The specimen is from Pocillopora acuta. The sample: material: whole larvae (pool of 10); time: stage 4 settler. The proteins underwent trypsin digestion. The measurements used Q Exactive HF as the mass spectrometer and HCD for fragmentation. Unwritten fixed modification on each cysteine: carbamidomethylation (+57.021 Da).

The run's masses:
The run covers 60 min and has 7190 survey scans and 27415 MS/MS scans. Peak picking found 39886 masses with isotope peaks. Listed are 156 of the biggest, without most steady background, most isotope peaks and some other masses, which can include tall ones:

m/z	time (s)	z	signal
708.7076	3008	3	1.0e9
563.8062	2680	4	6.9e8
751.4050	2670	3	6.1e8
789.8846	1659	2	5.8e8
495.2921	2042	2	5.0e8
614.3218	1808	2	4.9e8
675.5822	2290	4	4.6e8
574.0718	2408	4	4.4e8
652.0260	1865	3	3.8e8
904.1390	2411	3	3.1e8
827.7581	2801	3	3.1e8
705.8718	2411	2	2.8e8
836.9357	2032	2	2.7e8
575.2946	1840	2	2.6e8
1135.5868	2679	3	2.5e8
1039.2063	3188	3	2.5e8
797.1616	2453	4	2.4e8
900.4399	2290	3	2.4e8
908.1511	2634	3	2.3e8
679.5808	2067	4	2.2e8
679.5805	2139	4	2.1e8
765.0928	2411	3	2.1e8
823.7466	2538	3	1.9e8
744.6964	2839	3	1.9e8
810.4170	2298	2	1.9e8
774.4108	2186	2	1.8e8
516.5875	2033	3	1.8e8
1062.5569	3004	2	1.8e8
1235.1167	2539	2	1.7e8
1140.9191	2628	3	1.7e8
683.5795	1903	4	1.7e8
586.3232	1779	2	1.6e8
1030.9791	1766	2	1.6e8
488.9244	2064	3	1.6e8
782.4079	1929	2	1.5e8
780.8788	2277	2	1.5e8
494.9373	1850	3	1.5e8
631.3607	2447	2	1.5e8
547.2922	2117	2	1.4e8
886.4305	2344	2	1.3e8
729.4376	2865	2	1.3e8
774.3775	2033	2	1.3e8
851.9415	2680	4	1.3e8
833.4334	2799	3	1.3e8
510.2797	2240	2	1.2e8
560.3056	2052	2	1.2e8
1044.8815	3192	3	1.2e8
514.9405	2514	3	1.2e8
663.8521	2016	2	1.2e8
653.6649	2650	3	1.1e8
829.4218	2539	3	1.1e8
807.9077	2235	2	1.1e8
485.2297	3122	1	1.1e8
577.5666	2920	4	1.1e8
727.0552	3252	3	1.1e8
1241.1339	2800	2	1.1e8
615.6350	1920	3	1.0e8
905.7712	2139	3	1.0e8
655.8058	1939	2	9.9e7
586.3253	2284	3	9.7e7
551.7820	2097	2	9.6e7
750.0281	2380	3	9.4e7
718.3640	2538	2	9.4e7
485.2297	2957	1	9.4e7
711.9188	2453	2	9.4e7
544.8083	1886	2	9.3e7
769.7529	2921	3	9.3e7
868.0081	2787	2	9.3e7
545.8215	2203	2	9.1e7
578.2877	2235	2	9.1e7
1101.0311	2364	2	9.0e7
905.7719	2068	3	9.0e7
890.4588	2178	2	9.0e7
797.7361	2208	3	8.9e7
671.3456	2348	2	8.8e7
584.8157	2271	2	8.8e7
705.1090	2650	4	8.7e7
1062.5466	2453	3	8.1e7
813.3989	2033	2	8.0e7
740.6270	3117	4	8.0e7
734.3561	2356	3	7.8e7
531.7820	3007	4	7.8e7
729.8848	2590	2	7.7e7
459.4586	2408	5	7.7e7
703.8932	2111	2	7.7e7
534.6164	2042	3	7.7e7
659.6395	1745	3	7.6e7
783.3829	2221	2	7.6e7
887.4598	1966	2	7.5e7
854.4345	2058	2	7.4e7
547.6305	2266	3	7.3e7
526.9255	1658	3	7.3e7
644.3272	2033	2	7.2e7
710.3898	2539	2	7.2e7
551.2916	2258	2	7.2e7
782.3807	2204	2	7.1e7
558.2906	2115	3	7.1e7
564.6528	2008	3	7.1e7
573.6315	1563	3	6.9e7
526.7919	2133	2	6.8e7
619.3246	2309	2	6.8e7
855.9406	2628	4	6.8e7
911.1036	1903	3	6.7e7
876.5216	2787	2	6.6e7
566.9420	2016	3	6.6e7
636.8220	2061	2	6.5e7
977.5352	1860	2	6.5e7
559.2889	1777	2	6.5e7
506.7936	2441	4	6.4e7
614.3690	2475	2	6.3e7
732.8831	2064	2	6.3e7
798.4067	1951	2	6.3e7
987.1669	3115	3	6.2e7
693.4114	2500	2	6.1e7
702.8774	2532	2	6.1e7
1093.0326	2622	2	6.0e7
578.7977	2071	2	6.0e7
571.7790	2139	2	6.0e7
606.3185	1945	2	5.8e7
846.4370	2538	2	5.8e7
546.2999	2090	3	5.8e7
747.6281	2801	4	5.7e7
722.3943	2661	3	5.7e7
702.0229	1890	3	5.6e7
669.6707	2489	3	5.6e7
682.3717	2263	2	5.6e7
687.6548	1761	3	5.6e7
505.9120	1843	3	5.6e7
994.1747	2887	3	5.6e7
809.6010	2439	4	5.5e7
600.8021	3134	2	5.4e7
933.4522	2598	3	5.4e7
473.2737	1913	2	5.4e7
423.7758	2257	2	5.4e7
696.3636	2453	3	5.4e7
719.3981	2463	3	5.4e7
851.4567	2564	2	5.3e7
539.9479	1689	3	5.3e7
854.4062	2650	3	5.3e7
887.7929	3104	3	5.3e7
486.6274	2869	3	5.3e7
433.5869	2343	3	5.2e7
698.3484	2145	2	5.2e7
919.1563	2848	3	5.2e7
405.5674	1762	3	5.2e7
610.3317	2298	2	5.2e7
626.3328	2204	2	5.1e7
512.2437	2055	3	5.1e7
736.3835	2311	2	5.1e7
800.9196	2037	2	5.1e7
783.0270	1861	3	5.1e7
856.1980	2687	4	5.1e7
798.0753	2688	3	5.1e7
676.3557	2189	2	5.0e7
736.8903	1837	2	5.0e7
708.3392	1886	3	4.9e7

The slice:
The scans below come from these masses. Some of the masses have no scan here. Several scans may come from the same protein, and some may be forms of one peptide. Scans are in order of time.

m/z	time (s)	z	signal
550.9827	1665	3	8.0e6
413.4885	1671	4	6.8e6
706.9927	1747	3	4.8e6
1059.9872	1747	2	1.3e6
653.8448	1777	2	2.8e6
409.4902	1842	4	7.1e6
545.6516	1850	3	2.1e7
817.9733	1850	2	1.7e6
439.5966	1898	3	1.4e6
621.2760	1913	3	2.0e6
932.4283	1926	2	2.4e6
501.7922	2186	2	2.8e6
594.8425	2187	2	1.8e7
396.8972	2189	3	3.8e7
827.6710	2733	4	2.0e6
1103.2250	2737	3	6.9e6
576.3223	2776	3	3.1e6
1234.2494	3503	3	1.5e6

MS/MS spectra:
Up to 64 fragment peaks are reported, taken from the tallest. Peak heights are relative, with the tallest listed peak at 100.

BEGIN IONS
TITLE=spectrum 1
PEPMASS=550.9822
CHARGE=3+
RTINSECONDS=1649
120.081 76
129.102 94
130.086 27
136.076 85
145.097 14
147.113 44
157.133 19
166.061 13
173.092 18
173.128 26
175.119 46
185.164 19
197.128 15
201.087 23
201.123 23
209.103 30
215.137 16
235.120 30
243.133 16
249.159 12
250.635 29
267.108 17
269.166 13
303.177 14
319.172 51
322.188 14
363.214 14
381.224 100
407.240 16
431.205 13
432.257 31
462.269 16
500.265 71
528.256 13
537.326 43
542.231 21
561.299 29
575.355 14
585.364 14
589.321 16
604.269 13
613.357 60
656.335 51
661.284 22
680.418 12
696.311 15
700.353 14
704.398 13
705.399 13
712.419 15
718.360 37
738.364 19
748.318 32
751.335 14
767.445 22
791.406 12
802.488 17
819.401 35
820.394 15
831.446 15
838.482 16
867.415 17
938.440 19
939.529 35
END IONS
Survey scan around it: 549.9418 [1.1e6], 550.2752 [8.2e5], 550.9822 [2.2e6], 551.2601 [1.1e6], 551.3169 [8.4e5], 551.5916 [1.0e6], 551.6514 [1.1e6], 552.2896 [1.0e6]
Fragment matches:
b2-NH3^2	120.081
y1-H2O	129.102
y1-NH3	130.086
y1	147.113
b4^2	250.635
y3-H2O	363.214
y3	381.224
b7^2	407.240
b4	500.265
b5	613.357
y6	680.418
b6	712.419
y7	767.445
y8	838.482
y9	939.529
Call: RVPM[+15.9949]IVTASSLVPHK (99%)
Protein: Uncharacterized protein (PMEA_00012008, A0AAU9WU19, Pocillopora meandrina)

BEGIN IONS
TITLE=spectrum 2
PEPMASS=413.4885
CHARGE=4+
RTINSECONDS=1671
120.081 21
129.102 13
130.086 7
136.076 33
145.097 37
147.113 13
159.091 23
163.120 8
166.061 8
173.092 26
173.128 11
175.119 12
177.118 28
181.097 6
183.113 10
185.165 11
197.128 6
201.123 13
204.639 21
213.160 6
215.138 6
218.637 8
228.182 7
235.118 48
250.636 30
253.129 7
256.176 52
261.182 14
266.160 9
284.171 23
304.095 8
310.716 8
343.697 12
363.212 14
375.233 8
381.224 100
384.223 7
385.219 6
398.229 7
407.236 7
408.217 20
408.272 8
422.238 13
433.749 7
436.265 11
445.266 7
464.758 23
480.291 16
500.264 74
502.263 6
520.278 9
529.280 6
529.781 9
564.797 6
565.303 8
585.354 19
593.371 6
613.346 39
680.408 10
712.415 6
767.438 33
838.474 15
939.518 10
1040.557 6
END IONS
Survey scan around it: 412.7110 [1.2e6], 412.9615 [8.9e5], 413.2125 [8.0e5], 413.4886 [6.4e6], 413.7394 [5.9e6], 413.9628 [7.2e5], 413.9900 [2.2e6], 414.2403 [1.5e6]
The same neutral mass as scan 1, at another charge and at about the same time. Shared peaks include that scan's b6, b7^2, y1, y3, y6, y7, y8 and y9.
Fragment matches:
y1-H2O	129.102
y1-NH3	130.086
int TA-CO	145.097
y1	147.113
int TA	173.092
int VT-CO	173.128
b3^2	177.118
int VT-H2O	183.113
int IV-CO	185.165
int VP	197.128
int VT	201.123
int IV	213.160
a2	228.182
int PH	235.118
b4^2	250.636
b2	256.176
y2-H2O	266.160
y2	284.171
y3-H2O	363.212
y3	381.224
y7^2	384.223
b7-H2O^2	398.229
b7^2	407.236
b8-H2O^2	433.749
b4-CH4SO	436.265
y4	480.291
b4	500.264
b10^2	529.781
a5	585.354
y5	593.371
b5	613.346
y6	680.408
b6	712.415
y7	767.438
y8	838.474
y9	939.518
b10-H2O	1040.557
Call: RVPM[+15.9949]IVTASSLVPHK (99%)
Protein: Uncharacterized protein (PMEA_00012008, A0AAU9WU19, Pocillopora meandrina)

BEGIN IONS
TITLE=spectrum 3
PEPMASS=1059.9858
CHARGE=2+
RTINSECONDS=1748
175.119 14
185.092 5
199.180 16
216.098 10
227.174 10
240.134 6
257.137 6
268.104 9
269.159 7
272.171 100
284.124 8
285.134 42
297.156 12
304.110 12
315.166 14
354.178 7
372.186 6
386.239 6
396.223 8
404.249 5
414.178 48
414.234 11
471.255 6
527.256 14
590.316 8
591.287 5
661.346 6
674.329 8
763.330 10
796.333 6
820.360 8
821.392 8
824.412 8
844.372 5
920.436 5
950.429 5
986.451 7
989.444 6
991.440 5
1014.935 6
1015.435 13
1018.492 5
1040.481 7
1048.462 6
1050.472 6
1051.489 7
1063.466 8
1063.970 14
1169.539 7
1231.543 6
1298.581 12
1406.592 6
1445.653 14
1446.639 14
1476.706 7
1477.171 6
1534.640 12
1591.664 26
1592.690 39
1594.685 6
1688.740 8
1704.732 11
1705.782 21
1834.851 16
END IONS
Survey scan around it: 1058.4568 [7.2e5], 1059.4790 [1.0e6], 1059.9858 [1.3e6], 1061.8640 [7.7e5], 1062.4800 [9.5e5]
Fragment matches:
a2	257.137
b2	285.134
int GEK-H2O	297.156
int GEK	315.166
y3-H2O	386.239
y3	404.249
b3	414.178
b4	527.256
y5	590.316
y6	661.346
b5	674.329
b6	821.392
y7	824.412
b7	950.429
y16^2	986.451
y9	1040.481
p-NH3^2	1051.489
y10	1169.539
y11	1298.581
y12	1445.653
y13	1592.690
y14-NH3	1688.740
y14	1705.782
y15	1834.851
Call: FHEIFFEESEYAGEKEK (99%)
Protein: Uncharacterized protein (PMEA_00012008, A0AAU9WU19, Pocillopora meandrina)

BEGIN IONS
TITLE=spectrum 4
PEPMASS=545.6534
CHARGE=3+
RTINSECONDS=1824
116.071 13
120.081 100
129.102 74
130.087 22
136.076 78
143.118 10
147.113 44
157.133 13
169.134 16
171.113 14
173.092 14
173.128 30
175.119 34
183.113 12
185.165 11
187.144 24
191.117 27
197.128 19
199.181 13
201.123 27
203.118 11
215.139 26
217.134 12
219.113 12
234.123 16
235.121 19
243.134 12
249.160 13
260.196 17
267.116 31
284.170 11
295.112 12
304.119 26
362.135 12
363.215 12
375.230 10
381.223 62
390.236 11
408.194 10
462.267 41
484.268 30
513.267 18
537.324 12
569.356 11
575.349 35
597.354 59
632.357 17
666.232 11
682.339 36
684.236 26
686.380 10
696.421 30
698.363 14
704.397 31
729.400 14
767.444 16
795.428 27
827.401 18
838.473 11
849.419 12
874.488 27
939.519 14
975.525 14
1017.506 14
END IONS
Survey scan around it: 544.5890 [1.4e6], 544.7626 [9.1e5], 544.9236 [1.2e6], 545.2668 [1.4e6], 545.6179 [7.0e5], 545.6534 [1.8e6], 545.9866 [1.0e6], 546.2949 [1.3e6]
Compared with scan 1, this peptide measures about 15.99 Da lighter. The peaks in common include that scan's y1, y3, y7, y8 and y9. Shifted by that mass: scan 1's b4 to 484.268, b6 to 696.421.
Fragment matches:
b2-NH3^2	120.081
y1-H2O	129.102
y1-NH3	130.087
y1	147.113
y3^2	191.117
b4-NH3^2	234.123
y2	284.170
y3-H2O	363.215
y3	381.223
b7-H2O^2	390.236
b4	484.268
b10-NH3^2	513.267
a5	569.356
b5	597.354
b6	696.421
y7	767.444
y8	838.473
y9	939.519
Call: RVPMIVTASSLVPHK (99%)
Protein: Uncharacterized protein (PMEA_00012008, A0AAU9WU19, Pocillopora meandrina)

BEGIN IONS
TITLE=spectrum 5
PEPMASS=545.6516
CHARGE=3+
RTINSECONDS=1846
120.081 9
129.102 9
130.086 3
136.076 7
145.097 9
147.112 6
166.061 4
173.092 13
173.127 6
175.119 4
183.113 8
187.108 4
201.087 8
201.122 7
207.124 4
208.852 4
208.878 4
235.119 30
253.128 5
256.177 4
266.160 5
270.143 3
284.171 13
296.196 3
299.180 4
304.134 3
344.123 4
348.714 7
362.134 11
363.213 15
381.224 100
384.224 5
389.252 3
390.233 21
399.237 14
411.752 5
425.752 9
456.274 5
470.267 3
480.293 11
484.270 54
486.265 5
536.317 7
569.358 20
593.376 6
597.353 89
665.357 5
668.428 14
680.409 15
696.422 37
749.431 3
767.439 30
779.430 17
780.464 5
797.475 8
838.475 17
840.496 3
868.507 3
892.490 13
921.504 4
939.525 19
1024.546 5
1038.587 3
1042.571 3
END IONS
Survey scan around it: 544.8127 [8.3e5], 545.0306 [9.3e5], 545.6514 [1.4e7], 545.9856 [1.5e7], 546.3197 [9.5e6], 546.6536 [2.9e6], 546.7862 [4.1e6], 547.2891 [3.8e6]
The same precursor as scan 4 and at about the same time. Recurring here: scan 4's b5, b6, y1, y2, y3, y7, y8 and y9.
Fragment matches:
b2-NH3^2	120.081
y1-H2O	129.102
y1-NH3	130.086
int TA-CO	145.097
y1	147.112
int TA	173.092
int VT-CO	173.127
int VT-H2O	183.113
int VT	201.122
int PH-CO	207.124
int PH	235.119
b2	256.177
y2-H2O	266.160
y2	284.171
b5^2	299.180
b6^2	348.714
y3-H2O	363.213
y3	381.224
y7^2	384.224
b7-H2O^2	390.233
b7^2	399.237
b8-H2O^2	425.752
a4	456.274
y9^2	470.267
y4	480.293
b4	484.270
a5	569.358
y5	593.376
b5	597.353
a6	668.428
y6	680.409
b6	696.422
y7-H2O	749.431
y7	767.439
b7	797.475
y8	838.475
b8	868.507
y9	939.525
y10	1038.587
b10	1042.571
Call: RVPMIVTASSLVPHK (99%)
Protein: Uncharacterized protein (PMEA_00012008, A0AAU9WU19, Pocillopora meandrina)

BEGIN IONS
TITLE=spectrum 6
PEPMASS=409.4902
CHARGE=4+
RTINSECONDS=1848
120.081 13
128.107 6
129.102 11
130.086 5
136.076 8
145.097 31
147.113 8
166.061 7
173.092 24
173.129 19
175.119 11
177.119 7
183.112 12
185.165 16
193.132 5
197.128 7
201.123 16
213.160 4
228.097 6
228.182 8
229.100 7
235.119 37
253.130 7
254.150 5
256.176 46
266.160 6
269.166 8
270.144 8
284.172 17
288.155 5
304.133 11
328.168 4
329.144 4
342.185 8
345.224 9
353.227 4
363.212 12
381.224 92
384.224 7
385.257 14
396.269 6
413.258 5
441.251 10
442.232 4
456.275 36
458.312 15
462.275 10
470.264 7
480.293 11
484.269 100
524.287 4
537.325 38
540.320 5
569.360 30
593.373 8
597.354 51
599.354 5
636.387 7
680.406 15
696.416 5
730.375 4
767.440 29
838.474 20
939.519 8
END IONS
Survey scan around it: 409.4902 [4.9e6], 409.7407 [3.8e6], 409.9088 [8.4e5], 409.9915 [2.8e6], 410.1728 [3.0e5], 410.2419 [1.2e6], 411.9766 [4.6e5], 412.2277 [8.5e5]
Same neutral mass as scan 5, in a different charge state and at about the same time. Recurring here: scan 5's y4, y5, y6, y7, y7^2, y8, y9 and y9^2.
Fragment matches:
b2-NH3^2	120.081
y1-H2O	129.102
y1-NH3	130.086
int TA-CO	145.097
y1	147.113
int TA	173.092
int VT-CO	173.129
b3^2	177.119
int VT-H2O	183.112
int IV-CO	185.165
int VP	197.128
int VT	201.123
int IV	213.160
a2	228.182
int PM	229.100
int PH	235.119
b2	256.176
y2-H2O	266.160
int SSL-H2O	270.144
y2	284.172
int SSL	288.155
int VPM	328.168
int PMI	342.185
b3	353.227
y3-H2O	363.212
y3	381.224
y7^2	384.224
int VPMI	441.251
a4	456.275
y9^2	470.264
y4	480.293
b4	484.269
a5	569.360
y5	593.373
b5	597.354
y6	680.406
b6	696.416
y7	767.440
y8	838.474
y9	939.519
Call: RVPMIVTASSLVPHK (99%)
Protein: Uncharacterized protein (PMEA_00012008, A0AAU9WU19, Pocillopora meandrina)

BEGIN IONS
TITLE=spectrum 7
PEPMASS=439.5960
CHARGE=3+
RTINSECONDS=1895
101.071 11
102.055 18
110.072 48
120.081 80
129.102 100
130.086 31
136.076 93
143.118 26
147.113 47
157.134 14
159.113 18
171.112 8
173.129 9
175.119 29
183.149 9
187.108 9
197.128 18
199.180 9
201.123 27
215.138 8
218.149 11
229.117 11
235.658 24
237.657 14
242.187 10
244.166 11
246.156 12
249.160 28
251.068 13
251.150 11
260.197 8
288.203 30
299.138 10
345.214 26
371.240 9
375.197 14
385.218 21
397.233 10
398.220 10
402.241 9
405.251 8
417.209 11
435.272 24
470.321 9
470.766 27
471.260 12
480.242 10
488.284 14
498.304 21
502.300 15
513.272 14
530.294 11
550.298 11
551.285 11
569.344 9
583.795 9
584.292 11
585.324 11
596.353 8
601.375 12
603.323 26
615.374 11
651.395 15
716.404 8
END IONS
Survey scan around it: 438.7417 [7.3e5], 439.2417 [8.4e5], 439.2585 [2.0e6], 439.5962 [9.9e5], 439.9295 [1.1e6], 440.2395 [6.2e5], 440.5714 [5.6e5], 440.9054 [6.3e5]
Fragment matches:
immonium H	110.072
immonium F	120.081
y1-H2O	129.102
y1-NH3	130.086
y1	147.113
y3	345.214
Call: KSVFLFHIPTK (50%)
Protein: Uncharacterized protein (PMEA_00012008, A0AAU9WU19, Pocillopora meandrina), if the peptide is right

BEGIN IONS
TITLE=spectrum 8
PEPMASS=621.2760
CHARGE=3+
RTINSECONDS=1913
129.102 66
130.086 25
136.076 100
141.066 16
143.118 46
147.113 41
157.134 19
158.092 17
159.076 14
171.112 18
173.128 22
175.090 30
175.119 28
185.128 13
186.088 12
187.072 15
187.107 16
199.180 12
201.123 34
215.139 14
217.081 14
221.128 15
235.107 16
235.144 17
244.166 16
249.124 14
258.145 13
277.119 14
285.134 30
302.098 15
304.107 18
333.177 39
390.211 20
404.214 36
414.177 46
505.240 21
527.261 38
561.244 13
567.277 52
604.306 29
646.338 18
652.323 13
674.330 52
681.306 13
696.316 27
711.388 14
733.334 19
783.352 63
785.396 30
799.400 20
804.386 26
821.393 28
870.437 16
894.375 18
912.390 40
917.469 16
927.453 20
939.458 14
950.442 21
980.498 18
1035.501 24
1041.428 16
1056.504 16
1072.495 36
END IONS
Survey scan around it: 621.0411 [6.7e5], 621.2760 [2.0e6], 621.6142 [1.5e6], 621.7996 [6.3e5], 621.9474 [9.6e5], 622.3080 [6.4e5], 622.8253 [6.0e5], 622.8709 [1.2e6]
Against scan 3, this peptide measures about 257.15 Da lighter. The peaks in common include scan 3's b2, b3, b4, b5, b6 and b7. Shifted by that mass: scan 3's y10 to 912.390 (y8 here), y11 to 1041.428 (y9 here).
Fragment matches:
y1-H2O	129.102
y1-NH3	130.086
immonium Y	136.076
y1	147.113
int GE-CO	159.076
int GE	187.072
int ES	217.081
int YA	235.107
int FE-CO	249.124
y2-H2O	258.145
int FE	277.119
b2	285.134
y3	333.177
y4	404.214
b3	414.177
b4	527.261
y5	567.277
a5	646.338
b5	674.330
y6	696.316
y7	783.352
b6	821.393
y8-H2O	894.375
y8	912.390
b7	950.442
y9	1041.428
Call: FHEIFFEESEYAGEK (90%)
Protein: Uncharacterized protein (PMEA_00012008, A0AAU9WU19, Pocillopora meandrina)

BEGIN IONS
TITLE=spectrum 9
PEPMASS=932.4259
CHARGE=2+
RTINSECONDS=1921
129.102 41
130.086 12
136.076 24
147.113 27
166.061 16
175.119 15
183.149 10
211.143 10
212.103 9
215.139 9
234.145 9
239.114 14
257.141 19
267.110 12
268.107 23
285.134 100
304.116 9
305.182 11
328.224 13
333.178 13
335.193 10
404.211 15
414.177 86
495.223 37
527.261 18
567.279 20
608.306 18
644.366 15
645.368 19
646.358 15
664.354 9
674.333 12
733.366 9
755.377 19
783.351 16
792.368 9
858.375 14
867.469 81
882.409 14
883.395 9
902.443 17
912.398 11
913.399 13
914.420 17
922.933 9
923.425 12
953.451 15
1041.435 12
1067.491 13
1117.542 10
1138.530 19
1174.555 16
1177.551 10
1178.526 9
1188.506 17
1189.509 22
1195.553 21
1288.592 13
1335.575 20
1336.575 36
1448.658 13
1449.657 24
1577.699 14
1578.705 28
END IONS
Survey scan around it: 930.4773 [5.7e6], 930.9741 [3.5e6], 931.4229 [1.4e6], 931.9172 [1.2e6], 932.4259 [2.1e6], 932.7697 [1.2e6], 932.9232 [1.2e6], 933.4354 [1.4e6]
Fragment matches:
y1-H2O	129.102
y1-NH3	130.086
immonium Y	136.076
y1	147.113
a2	257.141
b2	285.134
y3	333.178
y4	404.211
b3	414.177
b4	527.261
y5	567.279
b5	674.333
y7	783.351
b14^2	858.375
y8	912.398
y8+i	913.399
y9	1041.435
y10	1188.506
y10+i	1189.509
y11	1335.575
y11+i	1336.575
y12	1448.658
y12+i	1449.657
y13	1577.699
y13+i	1578.705
Call: FHEIFFEESEYAGEK selected as M+2 (99%)
Protein: Uncharacterized protein (PMEA_00012008, A0AAU9WU19, Pocillopora meandrina)

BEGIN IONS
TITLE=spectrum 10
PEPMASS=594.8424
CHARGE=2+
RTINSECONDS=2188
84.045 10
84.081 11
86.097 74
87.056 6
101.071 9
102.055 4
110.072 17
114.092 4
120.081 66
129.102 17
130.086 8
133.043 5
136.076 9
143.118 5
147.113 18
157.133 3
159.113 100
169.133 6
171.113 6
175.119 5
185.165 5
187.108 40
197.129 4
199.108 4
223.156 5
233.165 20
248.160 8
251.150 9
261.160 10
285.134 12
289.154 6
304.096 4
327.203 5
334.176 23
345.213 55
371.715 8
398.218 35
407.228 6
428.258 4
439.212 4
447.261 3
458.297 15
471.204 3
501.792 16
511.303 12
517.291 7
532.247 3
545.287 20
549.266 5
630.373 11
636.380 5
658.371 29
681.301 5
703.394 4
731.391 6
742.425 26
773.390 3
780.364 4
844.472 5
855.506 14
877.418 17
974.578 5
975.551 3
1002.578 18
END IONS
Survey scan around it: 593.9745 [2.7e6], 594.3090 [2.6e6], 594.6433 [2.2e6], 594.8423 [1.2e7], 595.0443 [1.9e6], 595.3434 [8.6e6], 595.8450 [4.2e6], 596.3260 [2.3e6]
Fragment matches:
immonium K-NH3	84.081
immonium L/I	86.097
immonium H	110.072
immonium F	120.081
y1-H2O	129.102
y1-NH3	130.086
y1	147.113
a2	159.113
b2	187.108
int PT	199.108
int HI-CO	223.156
int FL-CO	233.165
y2	248.160
int HI	251.150
int FL	261.160
int FH	285.134
y3-H2O	327.203
b3	334.176
y3	345.213
y6^2	371.715
int LFH	398.218
y7^2	428.258
b4	447.261
y4	458.297
y8^2	501.792
int LFHI	511.303
int FLFH	545.287
a6	703.394
b6	731.391
y6	742.425
b7	844.472
y7	855.506
y8	1002.578
Call: SVFLFHIPTK (99%)
Protein: Uncharacterized protein (PMEA_00012008, A0AAU9WU19, Pocillopora meandrina)
Probable co-eluting peptide: LGTNYLQLPVNCPYK/3 at m/z 593.97, with b2 171.113, y3 407.228, b5 549.266, y5 681.301, y7 877.418

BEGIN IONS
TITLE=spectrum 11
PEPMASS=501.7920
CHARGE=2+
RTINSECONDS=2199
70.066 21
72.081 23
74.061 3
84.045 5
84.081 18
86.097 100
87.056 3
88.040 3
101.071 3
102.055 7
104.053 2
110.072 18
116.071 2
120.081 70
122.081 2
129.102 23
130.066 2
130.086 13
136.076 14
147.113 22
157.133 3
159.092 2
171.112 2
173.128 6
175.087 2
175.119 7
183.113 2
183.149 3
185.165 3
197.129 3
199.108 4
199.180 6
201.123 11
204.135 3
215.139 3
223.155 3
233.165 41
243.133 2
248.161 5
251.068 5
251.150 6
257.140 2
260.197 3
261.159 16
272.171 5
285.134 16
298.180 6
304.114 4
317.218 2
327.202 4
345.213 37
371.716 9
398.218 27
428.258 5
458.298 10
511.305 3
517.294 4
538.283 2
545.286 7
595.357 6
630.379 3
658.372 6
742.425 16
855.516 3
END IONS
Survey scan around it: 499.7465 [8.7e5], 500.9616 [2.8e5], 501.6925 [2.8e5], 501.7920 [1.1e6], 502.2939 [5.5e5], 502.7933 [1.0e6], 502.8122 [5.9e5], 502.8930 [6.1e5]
Against scan 10, this peptide measures about 186.10 Da lighter. The two peak together, so the shorter may have broken off the longer in the ion source. The peaks in common include scan 10's y1, y2, y3, y4, y6, y6^2, y7 and y7^2. Shifted by that mass: that scan's b4 to 261.159 (b2 here), b6 to 545.286 (b4 here), b7 to 658.372 (b5 here).
Fragment matches:
immonium P	70.066
immonium T	74.061
immonium K-NH3	84.081
immonium L/I	86.097
immonium H	110.072
immonium F	120.081
y1-H2O	129.102
y1-NH3	130.086
y1	147.113
int PT-CO	171.112
int PT	199.108
int HI-CO	223.155
a2	233.165
y2	248.161
int HI	251.150
int FH-CO	257.140
b2	261.159
int FH	285.134
y5^2	298.180
y3-H2O	327.202
y3	345.213
y6^2	371.716
int LFH	398.218
y7^2	428.258
y4	458.298
int LFHI	511.305
a4	517.294
b4	545.286
y5	595.357
a5	630.379
b5	658.372
y6	742.425
y7	855.516
Call: FLFHIPTK (99%)
Protein: Uncharacterized protein (PMEA_00012008, A0AAU9WU19, Pocillopora meandrina)

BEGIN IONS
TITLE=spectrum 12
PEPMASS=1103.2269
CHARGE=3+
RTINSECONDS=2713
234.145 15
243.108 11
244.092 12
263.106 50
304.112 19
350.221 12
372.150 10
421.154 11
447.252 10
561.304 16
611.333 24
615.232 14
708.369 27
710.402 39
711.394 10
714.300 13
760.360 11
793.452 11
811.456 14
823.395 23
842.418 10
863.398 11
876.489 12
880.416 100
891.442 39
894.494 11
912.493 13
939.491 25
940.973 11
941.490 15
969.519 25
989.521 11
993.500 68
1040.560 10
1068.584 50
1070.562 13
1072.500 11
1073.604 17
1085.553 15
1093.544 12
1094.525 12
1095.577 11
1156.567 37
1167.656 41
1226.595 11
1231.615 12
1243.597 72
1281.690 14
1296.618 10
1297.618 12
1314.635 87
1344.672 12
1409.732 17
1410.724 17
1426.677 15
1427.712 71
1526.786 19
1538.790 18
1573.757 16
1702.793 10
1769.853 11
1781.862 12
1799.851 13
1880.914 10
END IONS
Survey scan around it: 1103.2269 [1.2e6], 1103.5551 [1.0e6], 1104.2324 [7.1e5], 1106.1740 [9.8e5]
Fragment matches:
y2	234.145
int NQ	243.108
int EN	244.092
b3	350.221
int NQE	372.150
y4	447.252
y5	561.304
b5	611.333
y6	708.369
b6	710.402
b7	811.456
y7	823.395
y8-NH3	863.398
y8	880.416
b16^2	891.442
b8-H2O	894.494
b8	912.493
b17^2	940.973
b9	969.519
y9	993.500
b10	1068.584
y10	1156.567
b11	1167.656
y11	1243.597
b12	1281.690
y12-H2O	1296.618
y12-NH3	1297.618
y12	1314.635
b13	1409.732
b13+i	1410.724
y13	1427.712
y14	1526.786
b14	1538.790
y16	1769.853
b16	1781.862
b17	1880.914
Call: VLHNFVTTGVVNQENEVIASYIGDFNNVSK (99%)
Protein: Uncharacterized protein (PMEA_00012008, A0AAU9WU19, Pocillopora meandrina)

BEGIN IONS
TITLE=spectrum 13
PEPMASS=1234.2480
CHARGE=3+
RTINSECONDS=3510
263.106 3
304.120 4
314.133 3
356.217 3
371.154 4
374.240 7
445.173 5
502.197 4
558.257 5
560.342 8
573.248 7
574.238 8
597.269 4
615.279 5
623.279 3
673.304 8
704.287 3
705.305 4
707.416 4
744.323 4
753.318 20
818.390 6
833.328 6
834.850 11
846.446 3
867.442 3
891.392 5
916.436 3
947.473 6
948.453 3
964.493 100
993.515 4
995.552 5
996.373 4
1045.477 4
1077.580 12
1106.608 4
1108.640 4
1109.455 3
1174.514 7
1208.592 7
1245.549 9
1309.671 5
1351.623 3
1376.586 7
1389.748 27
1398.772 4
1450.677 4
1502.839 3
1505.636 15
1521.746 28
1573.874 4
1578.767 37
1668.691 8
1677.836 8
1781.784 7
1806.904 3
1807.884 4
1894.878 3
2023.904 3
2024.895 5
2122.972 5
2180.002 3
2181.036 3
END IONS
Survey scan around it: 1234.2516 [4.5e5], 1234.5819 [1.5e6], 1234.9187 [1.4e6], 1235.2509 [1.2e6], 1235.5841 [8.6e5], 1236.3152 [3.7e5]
Fragment matches:
a3	304.120
int PDT	314.133
int LLE	356.217
int GPDT	371.154
y3	374.240
int PDTM	445.173
int PDTMI	558.257
y5	560.342
b5	574.238
b11^2	623.279
b6	673.304
int PCFSVN	705.305
y6	707.416
b13-H2O^2	744.323
b13^2	753.318
b14^2	834.850
y7	867.442
b15^2	891.392
b8	916.436
y8-NH3	947.473
y8	964.493
b9	1045.477
y9	1077.580
b10	1174.514
b11	1245.549
y11	1309.671
b12	1376.586
y25^2	1450.677
b13	1505.636
y13	1521.746
y14	1578.767
b14	1668.691
y15	1677.836
b15	1781.784
y16	1806.904
b16	1894.878
b17	2023.904
b17+i	2024.895
b18	2122.972
b19	2180.002
Call: SN[+0.9840]EELVKDEEAMEYLLEVGPDTMIPCFSVNLK (90%)
Protein: Uncharacterized protein (PMEA_00012008, A0AAU9WU19, Pocillopora meandrina)

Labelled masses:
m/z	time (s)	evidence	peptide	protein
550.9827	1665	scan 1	RVPM[+15.9949]IVTASSLVPHK	Uncharacterized protein (A0AAU9WU19)
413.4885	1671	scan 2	RVPM[+15.9949]IVTASSLVPHK	Uncharacterized protein (A0AAU9WU19)
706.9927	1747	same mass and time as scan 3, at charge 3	FHEIFFEESEYAGEKEK	Uncharacterized protein (A0AAU9WU19)
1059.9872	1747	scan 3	FHEIFFEESEYAGEKEK	Uncharacterized protein (A0AAU9WU19)
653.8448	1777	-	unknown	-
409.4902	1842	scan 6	RVPMIVTASSLVPHK	Uncharacterized protein (A0AAU9WU19)
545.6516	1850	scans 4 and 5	RVPMIVTASSLVPHK	Uncharacterized protein (A0AAU9WU19)
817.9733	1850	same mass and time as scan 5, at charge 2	RVPMIVTASSLVPHK	Uncharacterized protein (A0AAU9WU19)
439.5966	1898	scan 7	KSVFLFHIPTK (uncertain)	Uncharacterized protein (A0AAU9WU19), if the peptide is right
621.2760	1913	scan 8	FHEIFFEESEYAGEK	Uncharacterized protein (A0AAU9WU19)
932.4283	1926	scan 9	FHEIFFEESEYAGEK selected as M+2	Uncharacterized protein (A0AAU9WU19)
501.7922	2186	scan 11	FLFHIPTK	Uncharacterized protein (A0AAU9WU19)
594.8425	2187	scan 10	SVFLFHIPTK	Uncharacterized protein (A0AAU9WU19)
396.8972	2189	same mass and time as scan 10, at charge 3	SVFLFHIPTK	Uncharacterized protein (A0AAU9WU19)
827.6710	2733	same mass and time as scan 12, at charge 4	VLHNFVTTGVVNQENEVIASYIGDFNNVSK	Uncharacterized protein (A0AAU9WU19)
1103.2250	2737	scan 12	VLHNFVTTGVVNQENEVIASYIGDFNNVSK	Uncharacterized protein (A0AAU9WU19)
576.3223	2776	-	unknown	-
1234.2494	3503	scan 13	SN[+0.9840]EELVKDEEAMEYLLEVGPDTMIPCFSVNLK	Uncharacterized protein (A0AAU9WU19)

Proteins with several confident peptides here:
- Scans 1, 2, 3, 4, 5, 6, 8, 9, 10, 11, 12 and 13: 7 peptides of Uncharacterized protein (PMEA_00012008, A0AAU9WU19, Pocillopora meandrina). These scans cover residues 588-619, 649-663, 726-755, 800-816 and 867-876 of its 963 residues. Scan 7 may belong here too.